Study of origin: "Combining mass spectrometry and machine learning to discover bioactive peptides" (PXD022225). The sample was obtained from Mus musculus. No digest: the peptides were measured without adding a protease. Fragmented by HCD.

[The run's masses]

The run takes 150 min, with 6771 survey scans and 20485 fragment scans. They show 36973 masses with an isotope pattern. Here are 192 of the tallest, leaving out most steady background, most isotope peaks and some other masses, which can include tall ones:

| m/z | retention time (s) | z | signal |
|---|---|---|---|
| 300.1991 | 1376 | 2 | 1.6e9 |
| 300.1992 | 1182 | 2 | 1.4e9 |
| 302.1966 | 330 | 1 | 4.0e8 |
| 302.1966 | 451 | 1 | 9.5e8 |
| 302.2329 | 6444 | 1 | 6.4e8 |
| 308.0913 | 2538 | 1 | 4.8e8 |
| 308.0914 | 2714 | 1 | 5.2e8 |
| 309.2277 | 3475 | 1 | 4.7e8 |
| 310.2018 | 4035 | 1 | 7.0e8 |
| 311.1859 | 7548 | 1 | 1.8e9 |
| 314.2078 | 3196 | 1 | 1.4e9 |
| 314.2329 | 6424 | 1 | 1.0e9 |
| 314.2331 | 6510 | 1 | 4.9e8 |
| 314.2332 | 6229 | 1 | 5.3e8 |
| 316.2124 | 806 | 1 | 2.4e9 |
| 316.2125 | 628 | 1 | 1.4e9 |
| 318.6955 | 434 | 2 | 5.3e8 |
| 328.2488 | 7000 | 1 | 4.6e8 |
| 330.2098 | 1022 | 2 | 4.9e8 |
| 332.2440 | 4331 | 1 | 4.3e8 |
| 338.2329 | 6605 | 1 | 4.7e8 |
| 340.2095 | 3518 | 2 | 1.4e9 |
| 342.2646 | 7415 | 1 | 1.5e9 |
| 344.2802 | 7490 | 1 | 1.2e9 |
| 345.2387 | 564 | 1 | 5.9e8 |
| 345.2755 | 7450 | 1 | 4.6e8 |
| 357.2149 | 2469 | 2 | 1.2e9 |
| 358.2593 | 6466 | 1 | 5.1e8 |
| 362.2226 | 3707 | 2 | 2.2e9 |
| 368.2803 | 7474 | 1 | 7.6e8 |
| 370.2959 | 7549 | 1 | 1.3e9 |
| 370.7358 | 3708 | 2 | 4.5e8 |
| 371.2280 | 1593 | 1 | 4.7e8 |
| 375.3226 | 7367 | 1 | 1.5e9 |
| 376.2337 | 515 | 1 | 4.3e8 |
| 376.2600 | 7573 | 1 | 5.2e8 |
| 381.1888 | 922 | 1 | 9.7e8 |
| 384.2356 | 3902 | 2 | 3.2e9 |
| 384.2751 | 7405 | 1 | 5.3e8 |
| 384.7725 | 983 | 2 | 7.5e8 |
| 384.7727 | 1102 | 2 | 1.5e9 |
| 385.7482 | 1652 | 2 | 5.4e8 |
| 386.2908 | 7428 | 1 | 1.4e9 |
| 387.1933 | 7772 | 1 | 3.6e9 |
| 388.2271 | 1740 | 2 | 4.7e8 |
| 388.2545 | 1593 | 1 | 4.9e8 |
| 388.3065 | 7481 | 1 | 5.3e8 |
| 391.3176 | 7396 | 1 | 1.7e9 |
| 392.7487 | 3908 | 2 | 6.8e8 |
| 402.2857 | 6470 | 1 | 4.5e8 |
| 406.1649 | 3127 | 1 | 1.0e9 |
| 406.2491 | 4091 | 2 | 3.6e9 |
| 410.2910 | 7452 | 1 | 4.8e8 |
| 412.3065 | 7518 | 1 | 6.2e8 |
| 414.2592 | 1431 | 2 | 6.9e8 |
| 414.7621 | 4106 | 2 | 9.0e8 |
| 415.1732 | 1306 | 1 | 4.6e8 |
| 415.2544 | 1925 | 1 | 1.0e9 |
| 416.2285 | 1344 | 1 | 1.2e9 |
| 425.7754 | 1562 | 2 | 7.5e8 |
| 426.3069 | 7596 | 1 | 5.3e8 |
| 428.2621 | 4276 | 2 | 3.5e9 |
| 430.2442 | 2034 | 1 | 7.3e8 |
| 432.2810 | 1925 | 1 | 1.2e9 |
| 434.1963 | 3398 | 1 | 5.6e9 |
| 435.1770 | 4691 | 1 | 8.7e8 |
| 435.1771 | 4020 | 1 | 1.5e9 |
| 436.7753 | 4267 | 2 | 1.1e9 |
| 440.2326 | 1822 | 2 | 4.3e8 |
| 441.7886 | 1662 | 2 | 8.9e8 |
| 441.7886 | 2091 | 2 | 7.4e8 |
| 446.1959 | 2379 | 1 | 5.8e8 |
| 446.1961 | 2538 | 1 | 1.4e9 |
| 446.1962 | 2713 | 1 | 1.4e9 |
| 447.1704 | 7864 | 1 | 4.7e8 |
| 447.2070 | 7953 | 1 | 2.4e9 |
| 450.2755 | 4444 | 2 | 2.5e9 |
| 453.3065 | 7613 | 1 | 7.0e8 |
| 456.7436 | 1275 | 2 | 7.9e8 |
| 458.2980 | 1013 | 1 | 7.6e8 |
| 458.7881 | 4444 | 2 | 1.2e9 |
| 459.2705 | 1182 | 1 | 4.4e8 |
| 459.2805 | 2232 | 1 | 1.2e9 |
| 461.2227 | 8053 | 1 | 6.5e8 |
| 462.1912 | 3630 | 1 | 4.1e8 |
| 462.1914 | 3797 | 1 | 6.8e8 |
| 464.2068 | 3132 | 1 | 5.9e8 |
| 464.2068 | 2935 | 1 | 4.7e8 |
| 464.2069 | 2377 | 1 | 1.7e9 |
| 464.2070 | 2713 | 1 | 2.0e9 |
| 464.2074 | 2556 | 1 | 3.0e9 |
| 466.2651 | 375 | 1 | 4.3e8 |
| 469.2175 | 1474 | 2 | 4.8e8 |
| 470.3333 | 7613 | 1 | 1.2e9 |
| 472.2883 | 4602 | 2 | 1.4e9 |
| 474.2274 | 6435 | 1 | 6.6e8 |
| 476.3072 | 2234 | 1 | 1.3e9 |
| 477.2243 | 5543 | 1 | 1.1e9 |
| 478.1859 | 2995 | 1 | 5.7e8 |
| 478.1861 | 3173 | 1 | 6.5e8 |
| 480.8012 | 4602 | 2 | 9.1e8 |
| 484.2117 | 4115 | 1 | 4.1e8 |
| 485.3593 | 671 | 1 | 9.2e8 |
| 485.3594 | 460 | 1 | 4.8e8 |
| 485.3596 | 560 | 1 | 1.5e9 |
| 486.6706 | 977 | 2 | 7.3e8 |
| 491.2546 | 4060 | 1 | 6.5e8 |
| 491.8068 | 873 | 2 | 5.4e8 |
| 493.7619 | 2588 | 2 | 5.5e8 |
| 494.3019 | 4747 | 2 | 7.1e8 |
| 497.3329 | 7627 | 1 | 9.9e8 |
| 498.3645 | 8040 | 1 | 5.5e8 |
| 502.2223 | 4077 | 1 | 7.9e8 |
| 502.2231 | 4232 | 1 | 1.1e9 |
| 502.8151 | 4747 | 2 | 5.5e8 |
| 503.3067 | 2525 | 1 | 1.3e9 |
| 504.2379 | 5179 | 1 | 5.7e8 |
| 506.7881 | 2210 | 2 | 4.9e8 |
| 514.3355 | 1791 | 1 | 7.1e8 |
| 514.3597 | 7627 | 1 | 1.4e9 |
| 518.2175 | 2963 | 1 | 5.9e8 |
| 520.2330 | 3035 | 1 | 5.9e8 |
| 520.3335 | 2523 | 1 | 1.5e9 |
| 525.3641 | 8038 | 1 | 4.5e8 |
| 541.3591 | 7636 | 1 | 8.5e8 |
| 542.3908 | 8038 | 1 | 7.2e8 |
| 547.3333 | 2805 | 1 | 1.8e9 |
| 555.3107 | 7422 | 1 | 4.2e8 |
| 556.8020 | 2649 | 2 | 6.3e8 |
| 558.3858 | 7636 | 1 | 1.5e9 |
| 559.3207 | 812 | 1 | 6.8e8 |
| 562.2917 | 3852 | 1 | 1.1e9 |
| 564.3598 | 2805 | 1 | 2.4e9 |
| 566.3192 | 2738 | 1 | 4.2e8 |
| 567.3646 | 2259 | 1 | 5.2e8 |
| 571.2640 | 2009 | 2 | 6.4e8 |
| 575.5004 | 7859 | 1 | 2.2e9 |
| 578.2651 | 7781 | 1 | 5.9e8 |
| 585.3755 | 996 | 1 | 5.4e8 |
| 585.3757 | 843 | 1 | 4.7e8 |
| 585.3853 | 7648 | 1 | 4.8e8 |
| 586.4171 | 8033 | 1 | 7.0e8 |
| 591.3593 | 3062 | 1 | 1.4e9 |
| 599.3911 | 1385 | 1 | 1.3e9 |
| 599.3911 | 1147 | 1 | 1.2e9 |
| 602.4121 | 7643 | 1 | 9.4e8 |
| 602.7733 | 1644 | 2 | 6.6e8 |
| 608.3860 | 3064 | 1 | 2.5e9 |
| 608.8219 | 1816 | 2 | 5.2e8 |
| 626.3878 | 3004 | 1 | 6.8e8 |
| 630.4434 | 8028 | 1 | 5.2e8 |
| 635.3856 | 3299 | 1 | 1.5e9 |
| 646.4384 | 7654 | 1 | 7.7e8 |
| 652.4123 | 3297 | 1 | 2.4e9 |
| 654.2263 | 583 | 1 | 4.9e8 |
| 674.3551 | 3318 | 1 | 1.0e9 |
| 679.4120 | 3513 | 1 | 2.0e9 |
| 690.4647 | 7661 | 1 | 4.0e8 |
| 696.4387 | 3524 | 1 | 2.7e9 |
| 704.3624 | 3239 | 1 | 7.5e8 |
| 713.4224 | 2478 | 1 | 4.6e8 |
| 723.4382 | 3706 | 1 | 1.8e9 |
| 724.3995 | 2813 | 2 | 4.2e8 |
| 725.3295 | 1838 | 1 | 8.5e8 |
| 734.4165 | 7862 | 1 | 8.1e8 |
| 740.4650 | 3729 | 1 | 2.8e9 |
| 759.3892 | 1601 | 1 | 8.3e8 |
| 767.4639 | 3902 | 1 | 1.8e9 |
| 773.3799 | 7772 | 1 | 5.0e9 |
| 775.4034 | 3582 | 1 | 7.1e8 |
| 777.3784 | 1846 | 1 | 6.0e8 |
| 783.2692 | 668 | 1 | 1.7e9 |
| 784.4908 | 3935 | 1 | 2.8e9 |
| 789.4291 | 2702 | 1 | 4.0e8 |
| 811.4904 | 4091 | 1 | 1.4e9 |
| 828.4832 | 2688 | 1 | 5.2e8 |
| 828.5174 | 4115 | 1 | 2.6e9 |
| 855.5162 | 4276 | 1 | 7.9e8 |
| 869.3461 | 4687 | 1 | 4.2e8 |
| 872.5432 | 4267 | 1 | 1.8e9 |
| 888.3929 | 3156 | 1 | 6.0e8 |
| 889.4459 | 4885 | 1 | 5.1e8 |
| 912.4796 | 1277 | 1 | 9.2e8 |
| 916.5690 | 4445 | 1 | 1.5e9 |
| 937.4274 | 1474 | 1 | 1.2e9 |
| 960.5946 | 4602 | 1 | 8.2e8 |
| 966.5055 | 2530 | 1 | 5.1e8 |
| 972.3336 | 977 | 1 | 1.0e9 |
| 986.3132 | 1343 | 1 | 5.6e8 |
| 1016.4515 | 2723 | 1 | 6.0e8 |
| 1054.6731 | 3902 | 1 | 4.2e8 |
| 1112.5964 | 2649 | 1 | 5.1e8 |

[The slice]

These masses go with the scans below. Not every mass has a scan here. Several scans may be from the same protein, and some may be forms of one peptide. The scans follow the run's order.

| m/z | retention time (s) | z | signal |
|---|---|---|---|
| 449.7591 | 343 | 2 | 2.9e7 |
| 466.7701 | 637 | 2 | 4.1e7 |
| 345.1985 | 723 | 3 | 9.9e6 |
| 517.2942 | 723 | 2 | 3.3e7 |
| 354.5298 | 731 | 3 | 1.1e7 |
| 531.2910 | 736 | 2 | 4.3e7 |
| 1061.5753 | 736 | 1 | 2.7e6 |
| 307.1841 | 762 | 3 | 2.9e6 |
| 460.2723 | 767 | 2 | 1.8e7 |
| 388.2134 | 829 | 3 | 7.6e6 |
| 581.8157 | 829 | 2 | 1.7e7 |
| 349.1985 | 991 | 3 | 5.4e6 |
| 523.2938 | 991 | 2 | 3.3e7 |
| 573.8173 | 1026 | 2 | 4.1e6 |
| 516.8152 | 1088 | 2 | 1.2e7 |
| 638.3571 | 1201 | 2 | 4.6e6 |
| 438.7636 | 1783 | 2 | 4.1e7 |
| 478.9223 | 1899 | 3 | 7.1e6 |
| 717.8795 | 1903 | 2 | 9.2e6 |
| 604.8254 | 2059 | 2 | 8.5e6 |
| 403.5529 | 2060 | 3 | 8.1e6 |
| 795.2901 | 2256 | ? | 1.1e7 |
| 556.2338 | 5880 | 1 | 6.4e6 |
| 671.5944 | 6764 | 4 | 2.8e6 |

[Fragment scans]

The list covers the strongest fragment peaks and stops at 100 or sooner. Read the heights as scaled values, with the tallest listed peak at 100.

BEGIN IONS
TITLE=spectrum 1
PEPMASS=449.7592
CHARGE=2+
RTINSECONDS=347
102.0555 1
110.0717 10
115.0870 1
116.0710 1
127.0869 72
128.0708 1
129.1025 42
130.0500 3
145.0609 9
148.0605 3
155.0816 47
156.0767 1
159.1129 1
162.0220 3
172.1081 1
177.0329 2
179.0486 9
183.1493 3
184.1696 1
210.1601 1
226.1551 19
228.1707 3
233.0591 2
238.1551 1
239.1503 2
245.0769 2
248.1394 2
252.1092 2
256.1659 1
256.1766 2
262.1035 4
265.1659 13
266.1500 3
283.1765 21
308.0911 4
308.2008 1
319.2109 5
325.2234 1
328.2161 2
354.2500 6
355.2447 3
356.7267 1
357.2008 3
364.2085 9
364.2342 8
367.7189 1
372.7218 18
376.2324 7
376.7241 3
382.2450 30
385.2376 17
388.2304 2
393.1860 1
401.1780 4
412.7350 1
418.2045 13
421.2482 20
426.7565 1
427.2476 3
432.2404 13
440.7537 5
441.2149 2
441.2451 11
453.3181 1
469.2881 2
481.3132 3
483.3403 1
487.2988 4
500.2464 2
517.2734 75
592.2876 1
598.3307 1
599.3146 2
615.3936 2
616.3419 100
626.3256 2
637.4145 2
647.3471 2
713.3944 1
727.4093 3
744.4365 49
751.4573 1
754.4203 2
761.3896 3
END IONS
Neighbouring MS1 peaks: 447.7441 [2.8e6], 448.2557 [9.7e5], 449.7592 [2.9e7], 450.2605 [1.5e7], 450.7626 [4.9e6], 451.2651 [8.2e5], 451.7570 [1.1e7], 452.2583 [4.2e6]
Ions assigned:
  102.0555 immonium E
  127.0869 a2
  130.0500 y1-H2O
  148.0605 y1
  155.0816 b2
  226.1551 PK internal
  228.1707 KV internal
  245.0769 y2-NH3
  256.1766 VR internal
  262.1035 y2
  265.1659 b3-H2O
  266.1500 b3-NH3
  283.1765 b3
  319.2109 b6++
  325.2234 PKV internal
  354.2500 a4
  355.2447 VVR internal
  364.2085 y6-NH3++
  364.2342 b4-H2O
  367.7189 b7-NH3++
  372.7218 y6++
  376.2324 b7++
  382.2450 b4
  401.1780 y3-NH3
  412.7350 y7-NH3++
  418.2045 y3
  421.2482 y7++
  440.7537 p-H2O++
  441.2451 p-NH3++
  453.3181 a5
  469.2881 VVRN internal
  481.3132 b5
  483.3403 KVVR internal
  500.2464 y4-NH3
  517.2734 y4
  598.3307 y5-H2O
  599.3146 y5-NH3
  616.3419 y5
  637.4145 b6
  727.4093 y6-NH3
  744.4365 y6
  751.4573 b7
First choice: GPKVVRNE
Confidence: 99%
From: Fatty acid-binding protein, liver (Fabp1, P12710)

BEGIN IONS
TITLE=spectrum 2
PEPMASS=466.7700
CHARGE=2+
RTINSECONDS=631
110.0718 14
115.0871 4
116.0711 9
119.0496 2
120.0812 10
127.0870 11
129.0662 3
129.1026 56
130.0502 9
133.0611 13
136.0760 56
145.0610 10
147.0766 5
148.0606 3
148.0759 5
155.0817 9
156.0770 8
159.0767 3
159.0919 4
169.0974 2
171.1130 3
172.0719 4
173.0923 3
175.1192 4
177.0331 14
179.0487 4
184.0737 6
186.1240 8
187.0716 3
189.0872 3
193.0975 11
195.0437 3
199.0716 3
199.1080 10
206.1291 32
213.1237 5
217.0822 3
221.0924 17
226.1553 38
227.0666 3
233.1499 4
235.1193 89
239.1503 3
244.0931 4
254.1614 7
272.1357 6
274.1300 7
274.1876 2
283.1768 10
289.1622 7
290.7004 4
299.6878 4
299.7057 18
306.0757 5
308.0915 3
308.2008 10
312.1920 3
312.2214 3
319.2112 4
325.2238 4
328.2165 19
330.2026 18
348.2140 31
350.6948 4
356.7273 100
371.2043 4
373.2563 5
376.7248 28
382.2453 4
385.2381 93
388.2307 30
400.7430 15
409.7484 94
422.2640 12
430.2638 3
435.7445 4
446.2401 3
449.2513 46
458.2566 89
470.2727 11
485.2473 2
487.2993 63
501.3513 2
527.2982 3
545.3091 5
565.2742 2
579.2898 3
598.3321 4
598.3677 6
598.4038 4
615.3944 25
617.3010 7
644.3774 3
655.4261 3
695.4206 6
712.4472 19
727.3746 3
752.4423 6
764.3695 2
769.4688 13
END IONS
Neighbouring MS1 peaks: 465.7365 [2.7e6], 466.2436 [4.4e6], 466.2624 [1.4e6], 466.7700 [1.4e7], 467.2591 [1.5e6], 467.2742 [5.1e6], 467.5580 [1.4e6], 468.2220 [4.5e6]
Ions assigned:
  127.0870 GP-CO internal
  133.0611 y1
  136.0760 immonium Y
  155.0817 GP internal
  193.0975 a2
  221.0924 b2
  226.1553 PK internal
  272.1357 y2-NH3
  283.1768 GPK internal
  289.1622 y2
  299.6878 y5-NH3++
  308.2008 y5++
  325.2238 PKV internal
  348.2140 y6-NH3++
  356.7273 y6++
  371.2043 y3-NH3
  376.7248 y7-NH3++
  382.2453 GPKV internal
  385.2381 y7++
  388.2307 y3
  400.7430 b7++
  446.2401 b4
  458.2566 p-NH3++
  470.2727 y4-NH3
  487.2993 y4
  527.2982 b5-H2O
  545.3091 b5
  598.3677 y5-NH3
  615.3944 y5
  644.3774 b6
  695.4206 y6-NH3
  712.4472 y6
  752.4423 y7-NH3
  769.4688 y7
First choice: YGPKVVRN
Confidence: 99%
From: Fatty acid-binding protein, liver (Fabp1, P12710)

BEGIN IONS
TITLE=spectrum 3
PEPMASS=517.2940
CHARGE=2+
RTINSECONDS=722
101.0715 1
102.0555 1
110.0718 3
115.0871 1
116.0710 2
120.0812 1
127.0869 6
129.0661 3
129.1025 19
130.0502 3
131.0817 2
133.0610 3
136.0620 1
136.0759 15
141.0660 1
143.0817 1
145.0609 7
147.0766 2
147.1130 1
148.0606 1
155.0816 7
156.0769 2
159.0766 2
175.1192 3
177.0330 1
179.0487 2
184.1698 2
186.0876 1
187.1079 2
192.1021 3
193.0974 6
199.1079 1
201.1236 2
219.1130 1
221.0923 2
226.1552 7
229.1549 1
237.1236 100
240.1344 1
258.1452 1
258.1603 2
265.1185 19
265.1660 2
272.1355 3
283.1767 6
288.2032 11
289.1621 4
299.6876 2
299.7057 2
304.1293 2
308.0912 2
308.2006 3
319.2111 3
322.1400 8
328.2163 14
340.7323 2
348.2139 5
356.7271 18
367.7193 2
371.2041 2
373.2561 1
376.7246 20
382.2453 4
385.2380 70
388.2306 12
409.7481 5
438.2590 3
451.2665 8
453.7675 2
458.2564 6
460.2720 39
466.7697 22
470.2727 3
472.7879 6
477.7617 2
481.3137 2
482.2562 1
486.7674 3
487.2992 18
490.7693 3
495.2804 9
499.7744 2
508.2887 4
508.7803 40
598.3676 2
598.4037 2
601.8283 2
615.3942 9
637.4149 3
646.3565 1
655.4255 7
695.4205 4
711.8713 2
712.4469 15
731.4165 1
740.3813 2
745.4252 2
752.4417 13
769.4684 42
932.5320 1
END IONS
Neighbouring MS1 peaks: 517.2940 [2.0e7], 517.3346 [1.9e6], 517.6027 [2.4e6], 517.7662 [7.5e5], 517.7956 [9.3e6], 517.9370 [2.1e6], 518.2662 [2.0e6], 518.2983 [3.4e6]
Relative to scan 2, the neutral mass is about 101.05 Da heavier. Shared peaks include scan 2's y3, y4, y5, y5++, y6, y6++, y7 and y7++. Shifted by that mass, divided by the ion's charge: scan 2's b2 to 322.1400 (b3 here), b5 to 646.3565 (b6 here), b6 to 745.4252 (b7 here), b7++ to 451.2665 (b8++ here).
Ions assigned:
  127.0869 GP-CO internal
  133.0610 y1
  136.0759 immonium Y
  155.0816 GP internal
  193.0974 YG-CO internal
  221.0923 YG internal
  226.1552 PK internal
  237.1236 a2
  265.1185 b2
  272.1355 y2-NH3
  283.1767 GPK internal
  289.1621 y2
  299.6876 y5-NH3++
  304.1293 b3-H2O
  308.2006 y5++
  322.1400 b3
  348.2139 y6-NH3++
  356.7271 y6++
  371.2041 y3-NH3
  376.7246 y7-NH3++
  382.2453 GPKV internal
  385.2380 y7++
  388.2306 y3
  451.2665 b8++
  458.2564 y8-NH3++
  466.7697 y8++
  470.2727 y4-NH3
  487.2992 y4
  508.2887 p-H2O++
  508.7803 p-NH3++
  598.3676 y5-NH3
  615.3942 y5
  646.3565 b6
  695.4205 y6-NH3
  712.4469 y6
  745.4252 b7
  752.4417 y7-NH3
  769.4684 y7
  932.5320 y8
First choice: TYGPKVVRN
Confidence: 99%
From: Fatty acid-binding protein, liver (Fabp1, P12710)

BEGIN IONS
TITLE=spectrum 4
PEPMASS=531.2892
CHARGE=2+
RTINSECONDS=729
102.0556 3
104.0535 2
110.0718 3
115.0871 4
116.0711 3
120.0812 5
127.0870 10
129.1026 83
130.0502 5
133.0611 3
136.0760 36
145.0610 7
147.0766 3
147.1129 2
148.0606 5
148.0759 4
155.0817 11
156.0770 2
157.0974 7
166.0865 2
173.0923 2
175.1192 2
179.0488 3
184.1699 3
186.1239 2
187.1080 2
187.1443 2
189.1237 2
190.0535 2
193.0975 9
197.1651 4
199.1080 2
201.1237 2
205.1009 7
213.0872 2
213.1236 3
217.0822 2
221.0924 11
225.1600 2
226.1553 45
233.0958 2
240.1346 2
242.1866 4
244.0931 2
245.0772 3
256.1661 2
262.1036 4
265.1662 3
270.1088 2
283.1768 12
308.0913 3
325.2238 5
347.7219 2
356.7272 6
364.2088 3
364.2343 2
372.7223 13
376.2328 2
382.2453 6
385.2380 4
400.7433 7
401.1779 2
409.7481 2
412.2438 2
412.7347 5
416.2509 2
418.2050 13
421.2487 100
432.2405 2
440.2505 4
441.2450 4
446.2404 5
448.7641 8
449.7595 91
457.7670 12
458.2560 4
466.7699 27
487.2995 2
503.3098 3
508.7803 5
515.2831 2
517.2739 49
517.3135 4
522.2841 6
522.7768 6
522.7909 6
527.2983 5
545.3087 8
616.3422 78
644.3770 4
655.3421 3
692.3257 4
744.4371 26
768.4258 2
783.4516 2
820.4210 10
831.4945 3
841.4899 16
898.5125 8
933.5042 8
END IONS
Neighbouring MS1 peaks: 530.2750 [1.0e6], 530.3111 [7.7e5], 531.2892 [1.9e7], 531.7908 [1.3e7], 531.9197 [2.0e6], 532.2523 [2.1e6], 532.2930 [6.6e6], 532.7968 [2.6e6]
Compared with scan 2, this peptide measures about 129.04 Da heavier. Recurring here: that scan's b2, b4, b5, b6 and b7++. Shifted by that mass: that scan's y1 to 262.1036 (y2 here), y2 to 418.2050 (y3 here), y3 to 517.2739 (y4 here), y4 to 616.3422 (y5 here), y5 to 744.4371 (y6 here).
Ions assigned:
  102.0556 immonium E
  127.0870 GP-CO internal
  130.0502 y1-H2O
  136.0760 immonium Y
  148.0606 y1
  155.0817 GP internal
  193.0975 a2
  221.0924 b2
  226.1553 PK internal
  244.0931 y2-H2O
  245.0772 y2-NH3
  262.1036 y2
  283.1768 GPK internal
  325.2238 PKV internal
  364.2088 y6-NH3++
  372.7223 y6++
  382.2453 GPKV internal
  400.7433 b7++
  401.1779 y3-NH3
  412.2438 y7-H2O++
  412.7347 y7-NH3++
  418.2050 y3
  421.2487 y7++
  441.2450 y8-NH3++
  446.2404 b4
  448.7641 b8-H2O++
  449.7595 y8++
  457.7670 b8++
  517.2739 y4
  517.3135 a5
  522.2841 p-H2O++
  522.7768 p-NH3++
  522.7909 p-H2O++ 13C
  527.2983 b5-H2O
  545.3087 b5
  616.3422 y5
  644.3770 b6
  744.4371 y6
  783.4516 b7-NH3
  841.4899 y7
  898.5125 y8
First choice: YGPKVVRNE
Confidence: 99%
From: Fatty acid-binding protein, liver (Fabp1, P12710)

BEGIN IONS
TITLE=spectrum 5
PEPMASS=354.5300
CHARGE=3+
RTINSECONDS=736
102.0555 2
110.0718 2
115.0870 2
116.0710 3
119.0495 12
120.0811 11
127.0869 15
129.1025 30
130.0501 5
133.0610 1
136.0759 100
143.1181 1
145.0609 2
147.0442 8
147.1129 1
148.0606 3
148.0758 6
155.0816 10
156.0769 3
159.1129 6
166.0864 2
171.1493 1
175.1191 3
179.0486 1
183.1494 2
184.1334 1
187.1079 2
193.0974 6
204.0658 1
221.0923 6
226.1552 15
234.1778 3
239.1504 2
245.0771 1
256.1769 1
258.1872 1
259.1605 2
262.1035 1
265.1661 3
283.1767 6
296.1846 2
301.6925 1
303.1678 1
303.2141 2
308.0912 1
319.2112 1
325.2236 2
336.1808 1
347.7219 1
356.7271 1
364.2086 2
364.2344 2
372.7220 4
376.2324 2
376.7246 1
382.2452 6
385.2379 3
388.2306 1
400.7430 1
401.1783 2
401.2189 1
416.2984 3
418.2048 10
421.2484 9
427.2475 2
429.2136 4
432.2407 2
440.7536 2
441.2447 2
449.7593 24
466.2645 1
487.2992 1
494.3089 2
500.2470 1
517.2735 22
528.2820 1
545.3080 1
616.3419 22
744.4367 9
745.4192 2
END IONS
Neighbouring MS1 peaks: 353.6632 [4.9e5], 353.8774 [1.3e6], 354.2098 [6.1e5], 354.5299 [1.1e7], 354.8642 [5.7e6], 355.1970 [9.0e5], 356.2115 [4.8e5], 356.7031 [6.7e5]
The same neutral mass as scan 4, at another charge and at about the same time. Shared peaks include scan 4's y2, y3, y4, y5, y6, y6++, y7++ and y8++.
Ions assigned:
  102.0555 immonium E
  127.0869 GP-CO internal
  130.0501 y1-H2O
  136.0759 immonium Y
  148.0606 y1
  155.0816 GP internal
  193.0974 a2
  221.0923 b2
  226.1552 PK internal
  245.0771 y2-NH3
  256.1769 VR internal
  262.1035 y2
  283.1767 GPK internal
  325.2236 PKV internal
  364.2086 y6-NH3++
  372.7220 y6++
  382.2452 GPKV internal
  400.7430 b7++
  401.1783 y3-NH3
  418.2048 y3
  421.2484 y7++
  429.2136 b4-NH3
  440.7536 y8-H2O++
  441.2447 y8-NH3++
  449.7593 y8++
  500.2470 y4-NH3
  517.2735 y4
  528.2820 b5-NH3
  545.3080 b5
  616.3419 y5
  744.4367 y6
First choice: YGPKVVRNE
Confidence: 99%
From: Fatty acid-binding protein, liver (Fabp1, P12710)

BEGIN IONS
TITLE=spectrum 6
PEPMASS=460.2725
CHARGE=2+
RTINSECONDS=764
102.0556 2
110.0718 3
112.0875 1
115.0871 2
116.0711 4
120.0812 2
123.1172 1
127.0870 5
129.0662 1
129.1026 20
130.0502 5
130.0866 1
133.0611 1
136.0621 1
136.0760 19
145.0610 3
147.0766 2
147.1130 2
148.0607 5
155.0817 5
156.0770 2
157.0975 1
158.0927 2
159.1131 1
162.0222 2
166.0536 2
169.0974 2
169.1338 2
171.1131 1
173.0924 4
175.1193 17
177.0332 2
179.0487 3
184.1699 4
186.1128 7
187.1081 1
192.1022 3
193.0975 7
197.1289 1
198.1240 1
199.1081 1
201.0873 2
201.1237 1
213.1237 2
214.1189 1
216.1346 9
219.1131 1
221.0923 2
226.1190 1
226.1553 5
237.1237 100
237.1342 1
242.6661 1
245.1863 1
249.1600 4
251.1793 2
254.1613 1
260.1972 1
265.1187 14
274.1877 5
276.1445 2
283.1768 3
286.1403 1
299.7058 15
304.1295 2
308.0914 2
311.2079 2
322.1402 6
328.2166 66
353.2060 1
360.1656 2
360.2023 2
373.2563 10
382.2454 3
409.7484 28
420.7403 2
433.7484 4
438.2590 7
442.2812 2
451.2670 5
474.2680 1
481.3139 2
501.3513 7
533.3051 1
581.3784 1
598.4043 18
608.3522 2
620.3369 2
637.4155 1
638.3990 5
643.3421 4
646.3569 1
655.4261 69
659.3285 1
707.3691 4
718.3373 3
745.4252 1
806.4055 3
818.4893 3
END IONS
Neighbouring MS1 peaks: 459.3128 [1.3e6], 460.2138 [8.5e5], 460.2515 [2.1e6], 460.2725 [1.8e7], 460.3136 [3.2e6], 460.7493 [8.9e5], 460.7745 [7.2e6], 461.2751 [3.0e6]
Compared with scan 3, this peptide measures about 114.04 Da lighter. The peaks in common include that scan's b2, b3, b6 and b7. Shifted by that mass, divided by the ion's charge: that scan's y2 to 175.1193 (y1 here), y3 to 274.1877 (y2 here), y4 to 373.2563 (y3 here), y5 to 501.3513 (y4 here), y5++ to 251.1793 (y4++ here).
Ions assigned:
  112.0875 immonium R-NH3
  127.0870 GP-CO internal
  136.0760 immonium Y
  155.0817 GP internal
  158.0927 y1-NH3
  175.1193 y1
  193.0975 YG-CO internal
  221.0923 YG internal
  226.1553 PK internal
  237.1237 a2
  242.6661 y4-NH3++
  251.1793 y4++
  265.1187 b2
  274.1877 y2
  283.1768 GPK internal
  299.7058 y5++
  304.1295 b3-H2O
  322.1402 b3
  328.2166 y6++
  373.2563 y3
  382.2454 GPKV internal
  409.7484 y7++
  451.2670 p-H2O++
  501.3513 y4
  581.3784 y5-NH3
  598.4043 y5
  638.3990 y6-NH3
  646.3569 b6
  655.4261 y6
  745.4252 b7
  818.4893 y7
First choice: TYGPKVVR
Confidence: 99%
From: Fatty acid-binding protein, liver (Fabp1, P12710)

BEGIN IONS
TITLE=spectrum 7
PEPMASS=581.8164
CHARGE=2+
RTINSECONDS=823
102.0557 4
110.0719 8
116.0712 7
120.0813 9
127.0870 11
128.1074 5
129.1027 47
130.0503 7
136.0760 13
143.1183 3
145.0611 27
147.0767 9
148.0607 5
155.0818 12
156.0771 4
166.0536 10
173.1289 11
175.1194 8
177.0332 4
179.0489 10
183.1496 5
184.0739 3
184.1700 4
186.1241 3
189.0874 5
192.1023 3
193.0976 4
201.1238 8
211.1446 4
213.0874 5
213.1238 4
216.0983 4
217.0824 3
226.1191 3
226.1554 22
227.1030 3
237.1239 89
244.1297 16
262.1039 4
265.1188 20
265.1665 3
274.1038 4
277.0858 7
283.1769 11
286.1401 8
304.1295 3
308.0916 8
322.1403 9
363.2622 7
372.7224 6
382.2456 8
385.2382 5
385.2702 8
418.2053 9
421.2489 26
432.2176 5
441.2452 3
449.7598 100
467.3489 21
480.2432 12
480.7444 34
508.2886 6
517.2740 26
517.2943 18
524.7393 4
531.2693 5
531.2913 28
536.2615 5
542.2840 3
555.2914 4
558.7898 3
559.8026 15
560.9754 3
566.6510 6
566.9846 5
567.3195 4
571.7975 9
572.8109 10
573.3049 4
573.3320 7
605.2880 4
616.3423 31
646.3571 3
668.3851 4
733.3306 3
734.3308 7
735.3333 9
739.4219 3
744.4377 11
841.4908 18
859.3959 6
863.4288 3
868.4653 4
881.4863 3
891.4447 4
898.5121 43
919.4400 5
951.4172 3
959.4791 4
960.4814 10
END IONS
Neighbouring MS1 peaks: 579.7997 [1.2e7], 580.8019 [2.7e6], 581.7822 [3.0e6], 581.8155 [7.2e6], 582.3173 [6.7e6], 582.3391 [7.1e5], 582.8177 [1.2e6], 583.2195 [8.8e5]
Compared with scan 5, this peptide measures about 101.05 Da heavier. The peaks in common include that scan's y2, y3, y4, y5, y6, y6++, y7++ and y8++. Moved by the same mass: scan 5's b2 to 322.1403 (b3 here), b5 to 646.3571 (b6 here).
Ions assigned:
  102.0557 immonium E
  127.0870 GP-CO internal
  130.0503 y1-H2O
  136.0760 immonium Y
  148.0607 y1
  155.0818 GP internal
  226.1554 PK internal
  237.1239 a2
  262.1039 y2
  265.1188 b2
  283.1769 GPK internal
  304.1295 b3-H2O
  322.1403 b3
  372.7224 y6++
  382.2456 GPKV internal
  418.2053 y3
  421.2489 y7++
  441.2452 y8-NH3++
  449.7598 y8++
  508.2886 b9++
  517.2740 y4
  531.2913 y9++
  572.8109 p-H2O++
  573.3049 p-NH3++
  616.3423 y5
  646.3571 b6
  744.4377 y6
  841.4908 y7
  881.4863 y8-NH3
  898.5121 y8
First choice: TYGPKVVRNE
Confidence: 99%
From: Fatty acid-binding protein, liver (Fabp1, P12710)

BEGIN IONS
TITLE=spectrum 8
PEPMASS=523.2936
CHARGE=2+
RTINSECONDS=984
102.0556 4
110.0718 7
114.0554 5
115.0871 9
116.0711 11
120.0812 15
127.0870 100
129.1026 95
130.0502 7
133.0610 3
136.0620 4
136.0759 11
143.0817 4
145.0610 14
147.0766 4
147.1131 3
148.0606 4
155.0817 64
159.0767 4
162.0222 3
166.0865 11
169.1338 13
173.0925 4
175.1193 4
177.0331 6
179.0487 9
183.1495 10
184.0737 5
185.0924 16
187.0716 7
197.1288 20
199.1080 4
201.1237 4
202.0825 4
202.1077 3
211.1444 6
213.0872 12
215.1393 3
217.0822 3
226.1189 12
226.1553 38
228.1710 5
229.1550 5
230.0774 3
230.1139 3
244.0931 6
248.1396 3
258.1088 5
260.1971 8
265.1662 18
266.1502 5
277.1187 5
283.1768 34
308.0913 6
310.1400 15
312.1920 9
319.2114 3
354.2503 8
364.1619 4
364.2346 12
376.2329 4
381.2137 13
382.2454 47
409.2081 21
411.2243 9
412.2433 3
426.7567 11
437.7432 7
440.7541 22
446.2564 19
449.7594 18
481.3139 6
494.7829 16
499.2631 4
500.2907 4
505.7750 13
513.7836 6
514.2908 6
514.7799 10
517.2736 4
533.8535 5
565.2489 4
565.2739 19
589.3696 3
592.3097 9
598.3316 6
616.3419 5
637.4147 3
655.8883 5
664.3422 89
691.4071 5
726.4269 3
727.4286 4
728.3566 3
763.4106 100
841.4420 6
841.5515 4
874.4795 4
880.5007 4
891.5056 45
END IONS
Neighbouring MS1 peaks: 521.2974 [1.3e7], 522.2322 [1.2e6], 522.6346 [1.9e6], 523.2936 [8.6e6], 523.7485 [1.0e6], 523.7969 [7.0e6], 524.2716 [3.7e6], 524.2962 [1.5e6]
Against scan 1, this peptide measures about 147.07 Da heavier. Recurring here: that scan's b2, b3, b4, b5, b6, b6++ and b7++. Shifted by that mass, divided by the ion's charge: scan 1's y3 to 565.2739 (y4 here), y4 to 664.3422 (y5 here), y5 to 763.4106 (y6 here), y6 to 891.5056 (y7 here), y6++ to 446.2564 (y7++ here).
Ions assigned:
  102.0556 immonium E
  120.0812 immonium F
  127.0870 a2
  155.0817 b2
  166.0865 y1
  226.1553 PK internal
  228.1710 KV internal
  244.0931 NE internal
  265.1662 b3-H2O
  266.1502 b3-NH3
  277.1187 y2-H2O
  283.1768 b3
  319.2114 b6++
  354.2503 a4
  364.2346 b4-H2O
  376.2329 b7++
  382.2454 b4
  437.7432 y7-NH3++
  440.7541 b8++
  446.2564 y7++
  481.3139 b5
  494.7829 y8++
  499.2631 VRNE internal
  514.2908 p-H2O++
  514.7799 p-NH3++
  565.2739 y4
  637.4147 b6
  664.3422 y5
  763.4106 y6
  874.4795 y7-NH3
  880.5007 b8
  891.5056 y7
First choice: GPKVVRNEF
Confidence: 99%
From: Fatty acid-binding protein, liver (Fabp1, P12710)

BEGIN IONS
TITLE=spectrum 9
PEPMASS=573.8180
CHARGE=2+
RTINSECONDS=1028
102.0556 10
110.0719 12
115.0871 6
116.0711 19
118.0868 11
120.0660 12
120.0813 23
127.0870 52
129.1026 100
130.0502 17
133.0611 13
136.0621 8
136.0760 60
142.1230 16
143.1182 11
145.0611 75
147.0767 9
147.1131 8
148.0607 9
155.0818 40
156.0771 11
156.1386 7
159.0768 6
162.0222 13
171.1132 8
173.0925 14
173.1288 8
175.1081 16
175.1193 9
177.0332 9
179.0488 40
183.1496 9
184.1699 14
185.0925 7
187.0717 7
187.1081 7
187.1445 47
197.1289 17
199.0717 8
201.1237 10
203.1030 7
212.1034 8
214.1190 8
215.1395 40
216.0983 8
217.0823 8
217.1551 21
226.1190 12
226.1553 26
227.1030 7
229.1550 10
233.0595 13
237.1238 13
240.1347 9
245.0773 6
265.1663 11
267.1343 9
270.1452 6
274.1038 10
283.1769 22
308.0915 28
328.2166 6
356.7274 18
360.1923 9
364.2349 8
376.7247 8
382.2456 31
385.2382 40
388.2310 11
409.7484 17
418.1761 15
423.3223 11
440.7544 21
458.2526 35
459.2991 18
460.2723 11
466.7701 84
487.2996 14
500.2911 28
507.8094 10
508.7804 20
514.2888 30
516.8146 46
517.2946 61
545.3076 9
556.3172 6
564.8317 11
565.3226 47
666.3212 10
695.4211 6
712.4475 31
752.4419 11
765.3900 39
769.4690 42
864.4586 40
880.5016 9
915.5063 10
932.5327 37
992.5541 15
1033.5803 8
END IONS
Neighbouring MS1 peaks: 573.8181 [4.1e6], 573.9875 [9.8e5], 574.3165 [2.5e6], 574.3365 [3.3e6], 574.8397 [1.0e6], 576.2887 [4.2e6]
Relative to scan 8, the neutral mass is about 101.05 Da heavier. Shared peaks include scan 8's b2, b3, b4, b8 and b8++. Moved by the same mass: scan 8's y1 to 267.1343 (y2 here), y4 to 666.3212 (y5 here), y5 to 765.3900 (y6 here), y6 to 864.4586 (y7 here), y7 to 992.5541 (y8 here).
Ions assigned:
  102.0556 y1-H2O
  120.0660 y1
  120.0813 immonium F
  127.0870 a2
  155.0818 b2
  265.1663 b3-H2O
  267.1343 y2
  283.1769 b3
  364.2349 b4-H2O
  382.2456 b4
  440.7544 b8++
  514.2888 b9++
  545.3076 y9++
  666.3212 y5
  765.3900 y6
  864.4586 y7
  880.5016 b8
  992.5541 y8
First choice: GPKVVRNEFT
Confidence: 99%
From: Fatty acid-binding protein, liver (Fabp1, P12710)

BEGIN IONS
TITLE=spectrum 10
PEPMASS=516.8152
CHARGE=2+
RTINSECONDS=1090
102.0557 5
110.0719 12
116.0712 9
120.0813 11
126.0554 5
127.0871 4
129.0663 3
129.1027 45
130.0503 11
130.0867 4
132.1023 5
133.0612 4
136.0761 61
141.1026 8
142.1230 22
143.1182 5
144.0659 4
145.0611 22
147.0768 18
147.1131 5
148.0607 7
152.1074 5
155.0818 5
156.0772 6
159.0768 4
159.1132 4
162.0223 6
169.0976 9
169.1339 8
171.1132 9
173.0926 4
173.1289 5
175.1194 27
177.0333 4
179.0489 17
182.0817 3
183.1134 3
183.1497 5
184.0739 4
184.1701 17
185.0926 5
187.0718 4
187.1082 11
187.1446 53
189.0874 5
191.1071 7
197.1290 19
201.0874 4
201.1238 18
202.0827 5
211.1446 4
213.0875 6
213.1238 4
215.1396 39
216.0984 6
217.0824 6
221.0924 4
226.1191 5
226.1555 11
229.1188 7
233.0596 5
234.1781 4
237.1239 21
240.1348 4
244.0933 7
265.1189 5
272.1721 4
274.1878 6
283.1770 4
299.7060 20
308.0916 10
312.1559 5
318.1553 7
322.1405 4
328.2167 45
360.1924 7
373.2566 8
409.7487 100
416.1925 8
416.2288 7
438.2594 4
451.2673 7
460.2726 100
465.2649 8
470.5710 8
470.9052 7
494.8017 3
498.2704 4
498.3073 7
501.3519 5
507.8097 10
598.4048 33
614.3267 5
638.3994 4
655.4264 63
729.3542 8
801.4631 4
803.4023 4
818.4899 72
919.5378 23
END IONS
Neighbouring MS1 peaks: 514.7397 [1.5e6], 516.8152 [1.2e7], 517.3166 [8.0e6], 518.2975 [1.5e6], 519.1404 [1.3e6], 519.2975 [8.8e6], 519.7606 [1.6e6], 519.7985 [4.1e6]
Against scan 6, this peptide measures about 113.09 Da heavier. Recurring here: scan 6's y3, y4, y5, y5++, y6, y6++, y7 and y7++.
Ions assigned:
  127.0871 GP-CO internal
  136.0761 immonium Y
  155.0818 GP internal
  175.1194 y1
  187.1446 a2
  197.1290 b2-H2O
  215.1396 b2
  221.0924 YG internal
  226.1555 PK internal
  237.1239 TY-CO internal
  265.1189 TY internal
  274.1878 y2
  283.1770 GPK internal
  299.7060 y5++
  322.1405 TYG internal
  328.2167 y6++
  360.1924 b3-H2O
  373.2566 y3
  409.7487 y7++
  451.2673 y8-H2O++
  460.2726 y8++
  501.3519 y4
  507.8097 p-H2O++
  598.4048 y5
  638.3994 y6-NH3
  655.4264 y6
  801.4631 y7-NH3
  818.4899 y7
  919.5378 y8
First choice: ITYGPKVVR
Confidence: 99%
From: Fatty acid-binding protein, liver (Fabp1, P12710)

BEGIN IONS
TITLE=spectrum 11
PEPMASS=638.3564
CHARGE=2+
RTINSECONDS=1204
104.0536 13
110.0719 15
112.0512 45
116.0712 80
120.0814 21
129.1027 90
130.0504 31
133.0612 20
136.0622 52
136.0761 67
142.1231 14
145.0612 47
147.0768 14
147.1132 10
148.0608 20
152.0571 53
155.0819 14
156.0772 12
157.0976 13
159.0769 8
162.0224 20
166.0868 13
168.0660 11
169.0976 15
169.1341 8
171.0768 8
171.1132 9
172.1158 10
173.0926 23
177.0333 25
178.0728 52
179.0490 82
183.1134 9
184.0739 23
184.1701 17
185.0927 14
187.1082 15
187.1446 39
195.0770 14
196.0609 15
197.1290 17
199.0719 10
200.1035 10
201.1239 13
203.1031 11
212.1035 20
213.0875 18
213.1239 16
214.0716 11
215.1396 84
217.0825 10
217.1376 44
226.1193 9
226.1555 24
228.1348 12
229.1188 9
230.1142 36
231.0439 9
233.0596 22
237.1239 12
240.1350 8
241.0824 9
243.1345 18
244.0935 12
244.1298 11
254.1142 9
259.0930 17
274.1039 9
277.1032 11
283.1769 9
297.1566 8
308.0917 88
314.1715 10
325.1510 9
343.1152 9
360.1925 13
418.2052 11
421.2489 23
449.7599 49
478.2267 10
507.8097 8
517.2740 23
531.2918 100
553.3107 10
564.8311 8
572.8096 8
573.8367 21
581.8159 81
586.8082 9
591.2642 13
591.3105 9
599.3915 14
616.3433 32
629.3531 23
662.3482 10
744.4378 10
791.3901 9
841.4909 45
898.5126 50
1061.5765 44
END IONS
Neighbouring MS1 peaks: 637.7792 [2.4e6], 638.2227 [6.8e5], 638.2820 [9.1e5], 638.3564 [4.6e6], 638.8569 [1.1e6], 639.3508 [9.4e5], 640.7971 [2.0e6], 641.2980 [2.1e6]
Compared with scan 7, this peptide measures about 113.08 Da heavier. Recurring here: that scan's y4, y5, y6, y7, y7++, y8, y8++ and y9++. Shifted by that mass, divided by the ion's charge: scan 7's b9++ to 564.8311 (b10++ here).
Ions assigned:
  130.0504 y1-H2O
  136.0761 immonium Y
  148.0608 y1
  187.1446 a2
  197.1290 b2-H2O
  215.1396 b2
  244.0935 y2-H2O
  283.1769 GPK internal
  360.1925 b3-H2O
  418.2052 y3
  421.2489 y7++
  449.7599 y8++
  507.8097 b9++
  517.2740 y4
  531.2918 y9++
  564.8311 b10++
  572.8096 y10-H2O++
  581.8159 y10++
  616.3433 y5
  629.3531 p-H2O++
  744.4378 y6
  841.4909 y7
  898.5126 y8
  1061.5765 y9
First choice: ITYGPKVVRNE
Confidence: 99%
From: Fatty acid-binding protein, liver (Fabp1, P12710)

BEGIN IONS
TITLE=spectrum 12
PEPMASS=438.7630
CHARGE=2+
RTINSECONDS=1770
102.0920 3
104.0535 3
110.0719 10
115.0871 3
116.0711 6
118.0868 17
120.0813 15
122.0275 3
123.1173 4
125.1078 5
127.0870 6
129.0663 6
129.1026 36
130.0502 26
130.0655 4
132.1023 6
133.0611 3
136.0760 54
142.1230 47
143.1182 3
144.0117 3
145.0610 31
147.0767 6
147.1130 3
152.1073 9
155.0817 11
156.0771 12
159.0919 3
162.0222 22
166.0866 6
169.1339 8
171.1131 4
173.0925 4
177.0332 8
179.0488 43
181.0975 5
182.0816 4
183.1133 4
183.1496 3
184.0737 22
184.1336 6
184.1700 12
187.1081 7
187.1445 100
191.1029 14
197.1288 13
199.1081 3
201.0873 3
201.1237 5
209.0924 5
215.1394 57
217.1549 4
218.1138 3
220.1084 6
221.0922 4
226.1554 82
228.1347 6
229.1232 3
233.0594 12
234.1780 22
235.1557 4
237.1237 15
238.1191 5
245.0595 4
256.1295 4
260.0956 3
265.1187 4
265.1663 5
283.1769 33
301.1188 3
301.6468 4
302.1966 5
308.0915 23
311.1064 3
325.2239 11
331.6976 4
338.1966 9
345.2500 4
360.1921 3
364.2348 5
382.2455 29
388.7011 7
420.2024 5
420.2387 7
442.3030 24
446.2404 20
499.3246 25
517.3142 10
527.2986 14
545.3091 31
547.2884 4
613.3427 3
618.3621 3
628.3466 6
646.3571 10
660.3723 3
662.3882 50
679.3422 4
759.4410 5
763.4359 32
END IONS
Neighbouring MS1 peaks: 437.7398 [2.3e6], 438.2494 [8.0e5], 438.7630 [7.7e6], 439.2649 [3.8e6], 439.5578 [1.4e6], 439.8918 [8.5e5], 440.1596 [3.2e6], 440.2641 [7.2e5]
Compared with scan 10, the neutral mass is about 156.10 Da lighter. Shared peaks include that scan's b2. Shifted by that mass: scan 10's y2 to 118.0868 (y1 here), y3 to 217.1549 (y2 here), y4 to 345.2500 (y3 here), y5 to 442.3030 (y4 here), y6 to 499.3246 (y5 here).
Ions assigned:
  118.0868 y1
  136.0760 immonium Y
  187.1445 a2
  197.1288 b2-H2O
  215.1394 b2
  217.1549 y2
  283.1769 GPK internal
  325.2239 PKV internal
  331.6976 y6++
  345.2500 y3
  360.1921 b3-H2O
  382.2455 GPKV internal
  442.3030 y4
  446.2404 YGPK internal
  499.3246 y5
  660.3723 b6
  662.3882 y6
  759.4410 b7
  763.4359 y7
First choice: ITYGPKVV
Confidence: 99%
From: Fatty acid-binding protein, liver (Fabp1, P12710)

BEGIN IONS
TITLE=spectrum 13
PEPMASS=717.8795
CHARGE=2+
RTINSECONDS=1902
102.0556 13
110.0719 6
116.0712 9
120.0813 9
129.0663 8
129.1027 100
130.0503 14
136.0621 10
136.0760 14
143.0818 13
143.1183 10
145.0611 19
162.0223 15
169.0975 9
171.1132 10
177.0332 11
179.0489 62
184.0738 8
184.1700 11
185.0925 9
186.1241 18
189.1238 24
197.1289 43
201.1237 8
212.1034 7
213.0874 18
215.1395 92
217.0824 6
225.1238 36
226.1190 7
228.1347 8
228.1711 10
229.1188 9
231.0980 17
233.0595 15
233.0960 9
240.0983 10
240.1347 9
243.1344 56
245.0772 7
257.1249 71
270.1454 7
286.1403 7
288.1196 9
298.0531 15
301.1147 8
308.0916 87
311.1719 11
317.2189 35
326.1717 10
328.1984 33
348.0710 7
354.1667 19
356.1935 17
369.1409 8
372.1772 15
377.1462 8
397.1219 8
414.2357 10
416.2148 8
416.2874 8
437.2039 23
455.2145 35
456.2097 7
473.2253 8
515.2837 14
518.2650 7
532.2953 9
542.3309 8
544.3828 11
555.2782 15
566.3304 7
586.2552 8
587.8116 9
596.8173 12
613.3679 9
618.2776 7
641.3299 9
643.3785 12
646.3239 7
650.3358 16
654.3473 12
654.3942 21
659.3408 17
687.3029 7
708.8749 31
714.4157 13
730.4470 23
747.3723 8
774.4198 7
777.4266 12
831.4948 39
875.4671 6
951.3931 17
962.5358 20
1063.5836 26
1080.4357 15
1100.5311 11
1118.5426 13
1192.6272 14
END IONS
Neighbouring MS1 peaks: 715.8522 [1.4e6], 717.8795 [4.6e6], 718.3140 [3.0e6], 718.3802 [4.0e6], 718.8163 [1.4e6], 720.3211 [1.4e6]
Ions assigned:
  102.0556 a1
  171.1132 y2-H2O
  189.1238 y2
  215.1395 a2
  225.1238 b2-H2O
  243.1344 b2
  288.1196 TGE internal
  317.2189 y3
  354.1667 b3-H2O
  372.1772 b3
  414.2357 GEKV internal
  416.2148 TGEK internal
  416.2874 y4
  455.2145 b4-H2O
  473.2253 b4
  532.2953 y10++
  544.3828 y5
  586.2552 b5-H2O
  587.8116 y11-H2O++
  596.8173 y11++
  650.3358 b12-H2O++
  659.3408 b12++
  687.3029 b6-H2O
  708.8749 p-H2O++
  730.4470 y7
  831.4948 y8
  962.5358 y9
  1063.5836 y10
  1100.5311 b10-H2O
  1118.5426 b10
  1192.6272 y11
First choice: ELETMTGEKVKAV
Confidence: 99%
From: Fatty acid-binding protein, liver (Fabp1, P12710)

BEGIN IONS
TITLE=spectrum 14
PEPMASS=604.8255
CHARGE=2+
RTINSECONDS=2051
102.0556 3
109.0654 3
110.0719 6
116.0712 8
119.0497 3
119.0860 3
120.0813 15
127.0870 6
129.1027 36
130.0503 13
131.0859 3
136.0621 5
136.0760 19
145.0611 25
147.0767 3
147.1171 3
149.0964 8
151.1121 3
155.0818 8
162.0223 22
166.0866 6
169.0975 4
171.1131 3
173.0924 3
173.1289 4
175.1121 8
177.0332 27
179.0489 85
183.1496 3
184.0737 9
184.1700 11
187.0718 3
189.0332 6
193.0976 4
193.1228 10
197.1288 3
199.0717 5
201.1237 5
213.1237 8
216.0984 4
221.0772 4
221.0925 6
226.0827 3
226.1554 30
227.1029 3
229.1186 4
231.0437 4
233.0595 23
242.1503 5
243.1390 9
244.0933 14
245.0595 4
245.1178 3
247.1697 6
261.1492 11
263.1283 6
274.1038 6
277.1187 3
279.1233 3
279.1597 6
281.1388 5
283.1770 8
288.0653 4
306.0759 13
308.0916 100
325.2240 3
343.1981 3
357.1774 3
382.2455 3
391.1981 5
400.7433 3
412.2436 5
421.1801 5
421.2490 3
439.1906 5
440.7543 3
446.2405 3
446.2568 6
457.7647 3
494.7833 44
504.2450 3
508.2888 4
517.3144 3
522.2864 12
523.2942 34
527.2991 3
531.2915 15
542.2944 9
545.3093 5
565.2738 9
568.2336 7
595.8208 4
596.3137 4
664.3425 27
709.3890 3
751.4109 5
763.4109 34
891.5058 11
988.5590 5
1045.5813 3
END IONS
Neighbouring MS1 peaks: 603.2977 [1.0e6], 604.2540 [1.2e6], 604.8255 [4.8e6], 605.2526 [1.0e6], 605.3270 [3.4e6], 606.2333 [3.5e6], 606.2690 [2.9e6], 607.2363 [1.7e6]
Relative to scan 5, the neutral mass is about 147.07 Da heavier. The peaks in common include that scan's b2, b5 and b7++. Shifted by that mass, divided by the ion's charge: that scan's y3 to 565.2738 (y4 here), y4 to 664.3425 (y5 here), y5 to 763.4109 (y6 here), y6 to 891.5058 (y7 here), y6++ to 446.2568 (y7++ here).
Ions assigned:
  102.0556 immonium E
  120.0813 immonium F
  136.0760 immonium Y
  166.0866 y1
  193.0976 a2
  221.0925 b2
  277.1187 y2-H2O
  283.1770 GPK internal
  325.2240 PKV internal
  382.2455 GPKV internal
  400.7433 b7++
  446.2405 b4
  446.2568 y7++
  457.7647 b8++
  494.7833 y8++
  517.3144 a5
  522.2864 b9++
  523.2942 y9++
  527.2991 b5-H2O
  545.3093 b5
  565.2738 y4
  595.8208 p-H2O++
  596.3137 p-NH3++
  664.3425 y5
  763.4109 y6
  891.5058 y7
  988.5590 y8
  1045.5813 y9
First choice: YGPKVVRNEF
Confidence: 99%
From: Fatty acid-binding protein, liver (Fabp1, P12710)

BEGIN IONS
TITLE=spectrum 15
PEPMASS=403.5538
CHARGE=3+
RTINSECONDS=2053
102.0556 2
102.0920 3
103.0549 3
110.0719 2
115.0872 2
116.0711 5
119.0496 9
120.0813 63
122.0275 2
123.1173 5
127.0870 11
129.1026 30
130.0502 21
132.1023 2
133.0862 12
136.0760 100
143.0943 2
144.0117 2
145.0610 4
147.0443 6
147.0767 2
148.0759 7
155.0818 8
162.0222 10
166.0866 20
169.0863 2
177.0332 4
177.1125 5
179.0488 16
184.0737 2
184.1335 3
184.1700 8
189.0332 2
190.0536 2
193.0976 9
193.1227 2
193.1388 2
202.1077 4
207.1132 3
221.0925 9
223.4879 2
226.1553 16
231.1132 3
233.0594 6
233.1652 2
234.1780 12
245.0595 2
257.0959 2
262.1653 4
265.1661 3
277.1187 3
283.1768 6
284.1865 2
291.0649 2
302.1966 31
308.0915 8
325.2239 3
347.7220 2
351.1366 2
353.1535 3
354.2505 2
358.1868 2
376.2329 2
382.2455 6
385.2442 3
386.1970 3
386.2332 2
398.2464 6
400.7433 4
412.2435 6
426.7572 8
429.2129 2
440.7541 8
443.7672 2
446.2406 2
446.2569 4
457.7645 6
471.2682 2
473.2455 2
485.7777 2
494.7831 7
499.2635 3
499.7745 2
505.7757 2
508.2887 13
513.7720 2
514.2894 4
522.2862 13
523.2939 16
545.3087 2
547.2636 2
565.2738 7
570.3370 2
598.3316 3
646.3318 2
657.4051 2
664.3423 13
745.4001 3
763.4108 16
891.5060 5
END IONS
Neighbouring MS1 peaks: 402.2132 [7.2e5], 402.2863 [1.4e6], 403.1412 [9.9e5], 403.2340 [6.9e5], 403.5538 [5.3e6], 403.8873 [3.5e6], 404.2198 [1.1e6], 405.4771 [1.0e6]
The same neutral mass as scan 14, at another charge and at about the same time. Recurring here: scan 14's y1, y4, y5, y6, y7, y7++, y8++ and y9++.
Ions assigned:
  102.0556 immonium E
  120.0813 immonium F
  127.0870 GP-CO internal
  136.0760 immonium Y
  148.0759 y1-H2O
  155.0818 GP internal
  166.0866 y1
  193.0976 a2
  221.0925 b2
  226.1553 PK internal
  277.1187 y2-H2O
  283.1768 GPK internal
  325.2239 PKV internal
  382.2455 GPKV internal
  400.7433 b7++
  429.2129 b4-NH3
  446.2406 b4
  446.2569 y7++
  457.7645 b8++
  485.7777 y8-H2O++
  494.7831 y8++
  499.2635 VRNE internal
  513.7720 b9-NH3++
  514.2894 y9-H2O++
  522.2862 b9++
  523.2939 y9++
  545.3087 b5
  547.2636 y4-H2O
  565.2738 y4
  646.3318 y5-H2O
  664.3423 y5
  745.4001 y6-H2O
  763.4108 y6
  891.5060 y7
First choice: YGPKVVRNEF
Confidence: 99%
From: Fatty acid-binding protein, liver (Fabp1, P12710)

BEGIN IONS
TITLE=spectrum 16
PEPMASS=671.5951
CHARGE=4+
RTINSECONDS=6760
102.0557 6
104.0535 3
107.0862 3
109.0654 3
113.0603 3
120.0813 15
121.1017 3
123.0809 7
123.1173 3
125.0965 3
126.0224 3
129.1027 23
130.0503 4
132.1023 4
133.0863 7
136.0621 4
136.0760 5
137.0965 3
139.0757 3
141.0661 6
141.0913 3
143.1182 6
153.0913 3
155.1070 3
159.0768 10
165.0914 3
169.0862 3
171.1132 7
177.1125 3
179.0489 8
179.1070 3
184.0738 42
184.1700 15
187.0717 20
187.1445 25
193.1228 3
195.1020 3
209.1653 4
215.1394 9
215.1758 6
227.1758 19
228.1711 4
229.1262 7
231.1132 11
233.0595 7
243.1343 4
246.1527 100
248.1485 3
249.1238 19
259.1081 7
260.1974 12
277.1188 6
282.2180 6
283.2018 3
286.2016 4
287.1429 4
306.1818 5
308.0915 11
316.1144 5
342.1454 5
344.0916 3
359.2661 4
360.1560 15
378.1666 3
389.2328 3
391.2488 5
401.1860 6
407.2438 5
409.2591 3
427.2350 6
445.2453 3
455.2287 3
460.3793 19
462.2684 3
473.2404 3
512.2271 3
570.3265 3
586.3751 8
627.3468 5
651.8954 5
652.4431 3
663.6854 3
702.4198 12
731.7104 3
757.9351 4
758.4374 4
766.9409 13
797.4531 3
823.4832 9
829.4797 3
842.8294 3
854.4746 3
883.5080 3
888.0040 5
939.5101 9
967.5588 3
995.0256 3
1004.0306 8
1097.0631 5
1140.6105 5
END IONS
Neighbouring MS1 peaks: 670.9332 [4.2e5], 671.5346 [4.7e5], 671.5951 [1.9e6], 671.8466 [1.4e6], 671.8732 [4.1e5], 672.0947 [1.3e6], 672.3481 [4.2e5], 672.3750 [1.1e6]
Ions assigned:
  102.0557 a1
  104.0535 immonium M
  120.0813 immonium F
  132.1023 y1
  249.1238 a2
  259.1081 b2-H2O
  260.1974 y2
  277.1188 b2
  316.1144 GEE internal
  359.2661 y3
  360.1560 b3-H2O
  378.1666 b3
  391.2488 y11+++
  473.2404 b4-H2O
  586.3751 y11++
  651.8954 y12++
  702.4198 y13++
  731.7104 y20+++
  757.9351 y14-H2O++
  758.4374 y14-H2O++ 13C
  766.9409 y14++
  823.4832 y15++
  888.0040 y16++
  939.5101 y17++
  995.0256 y18-H2O++
  1004.0306 y18++
  1097.0631 y20++
First choice: EFTLGEECELETMTGEKVKAVVKL
Confidence: 99%
From: Fatty acid-binding protein, liver (Fabp1, P12710)

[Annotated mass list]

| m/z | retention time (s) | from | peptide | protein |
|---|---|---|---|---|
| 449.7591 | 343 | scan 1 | GPKVVRNE | Fabp1 |
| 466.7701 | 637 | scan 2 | YGPKVVRN | Fabp1 |
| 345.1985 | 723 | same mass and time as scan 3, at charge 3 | TYGPKVVRN | Fabp1 |
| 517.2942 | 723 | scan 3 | TYGPKVVRN | Fabp1 |
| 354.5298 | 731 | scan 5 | YGPKVVRNE | Fabp1 |
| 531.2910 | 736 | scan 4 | YGPKVVRNE | Fabp1 |
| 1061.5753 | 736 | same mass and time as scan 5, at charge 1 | YGPKVVRNE | Fabp1 |
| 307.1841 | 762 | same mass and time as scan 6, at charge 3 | TYGPKVVR | Fabp1 |
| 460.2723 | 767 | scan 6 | TYGPKVVR | Fabp1 |
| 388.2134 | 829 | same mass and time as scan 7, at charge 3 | TYGPKVVRNE | Fabp1 |
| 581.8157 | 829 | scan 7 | TYGPKVVRNE | Fabp1 |
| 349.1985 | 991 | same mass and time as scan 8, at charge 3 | GPKVVRNEF | Fabp1 |
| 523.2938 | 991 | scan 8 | GPKVVRNEF | Fabp1 |
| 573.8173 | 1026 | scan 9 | GPKVVRNEFT | Fabp1 |
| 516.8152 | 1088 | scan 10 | ITYGPKVVR | Fabp1 |
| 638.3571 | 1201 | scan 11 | ITYGPKVVRNE | Fabp1 |
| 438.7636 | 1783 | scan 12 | ITYGPKVV | Fabp1 |
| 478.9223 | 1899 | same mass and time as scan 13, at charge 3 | ELETMTGEKVKAV | Fabp1 |
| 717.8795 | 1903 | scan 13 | ELETMTGEKVKAV | Fabp1 |
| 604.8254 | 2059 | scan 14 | YGPKVVRNEF | Fabp1 |
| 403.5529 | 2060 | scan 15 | YGPKVVRNEF | Fabp1 |
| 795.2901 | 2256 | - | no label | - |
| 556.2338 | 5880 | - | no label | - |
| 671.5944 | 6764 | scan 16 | EFTLGEECELETMTGEKVKAVVKL | Fabp1 |

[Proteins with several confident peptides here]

- Scans 1, 2, 3, 4, 5, 6, 7, 8, 9, 10, 11, 12, 13, 14, 15 and 16: 14 peptides of Fatty acid-binding protein, liver (Fabp1, P12710). These scans cover residues 52-85 of its 127 residues.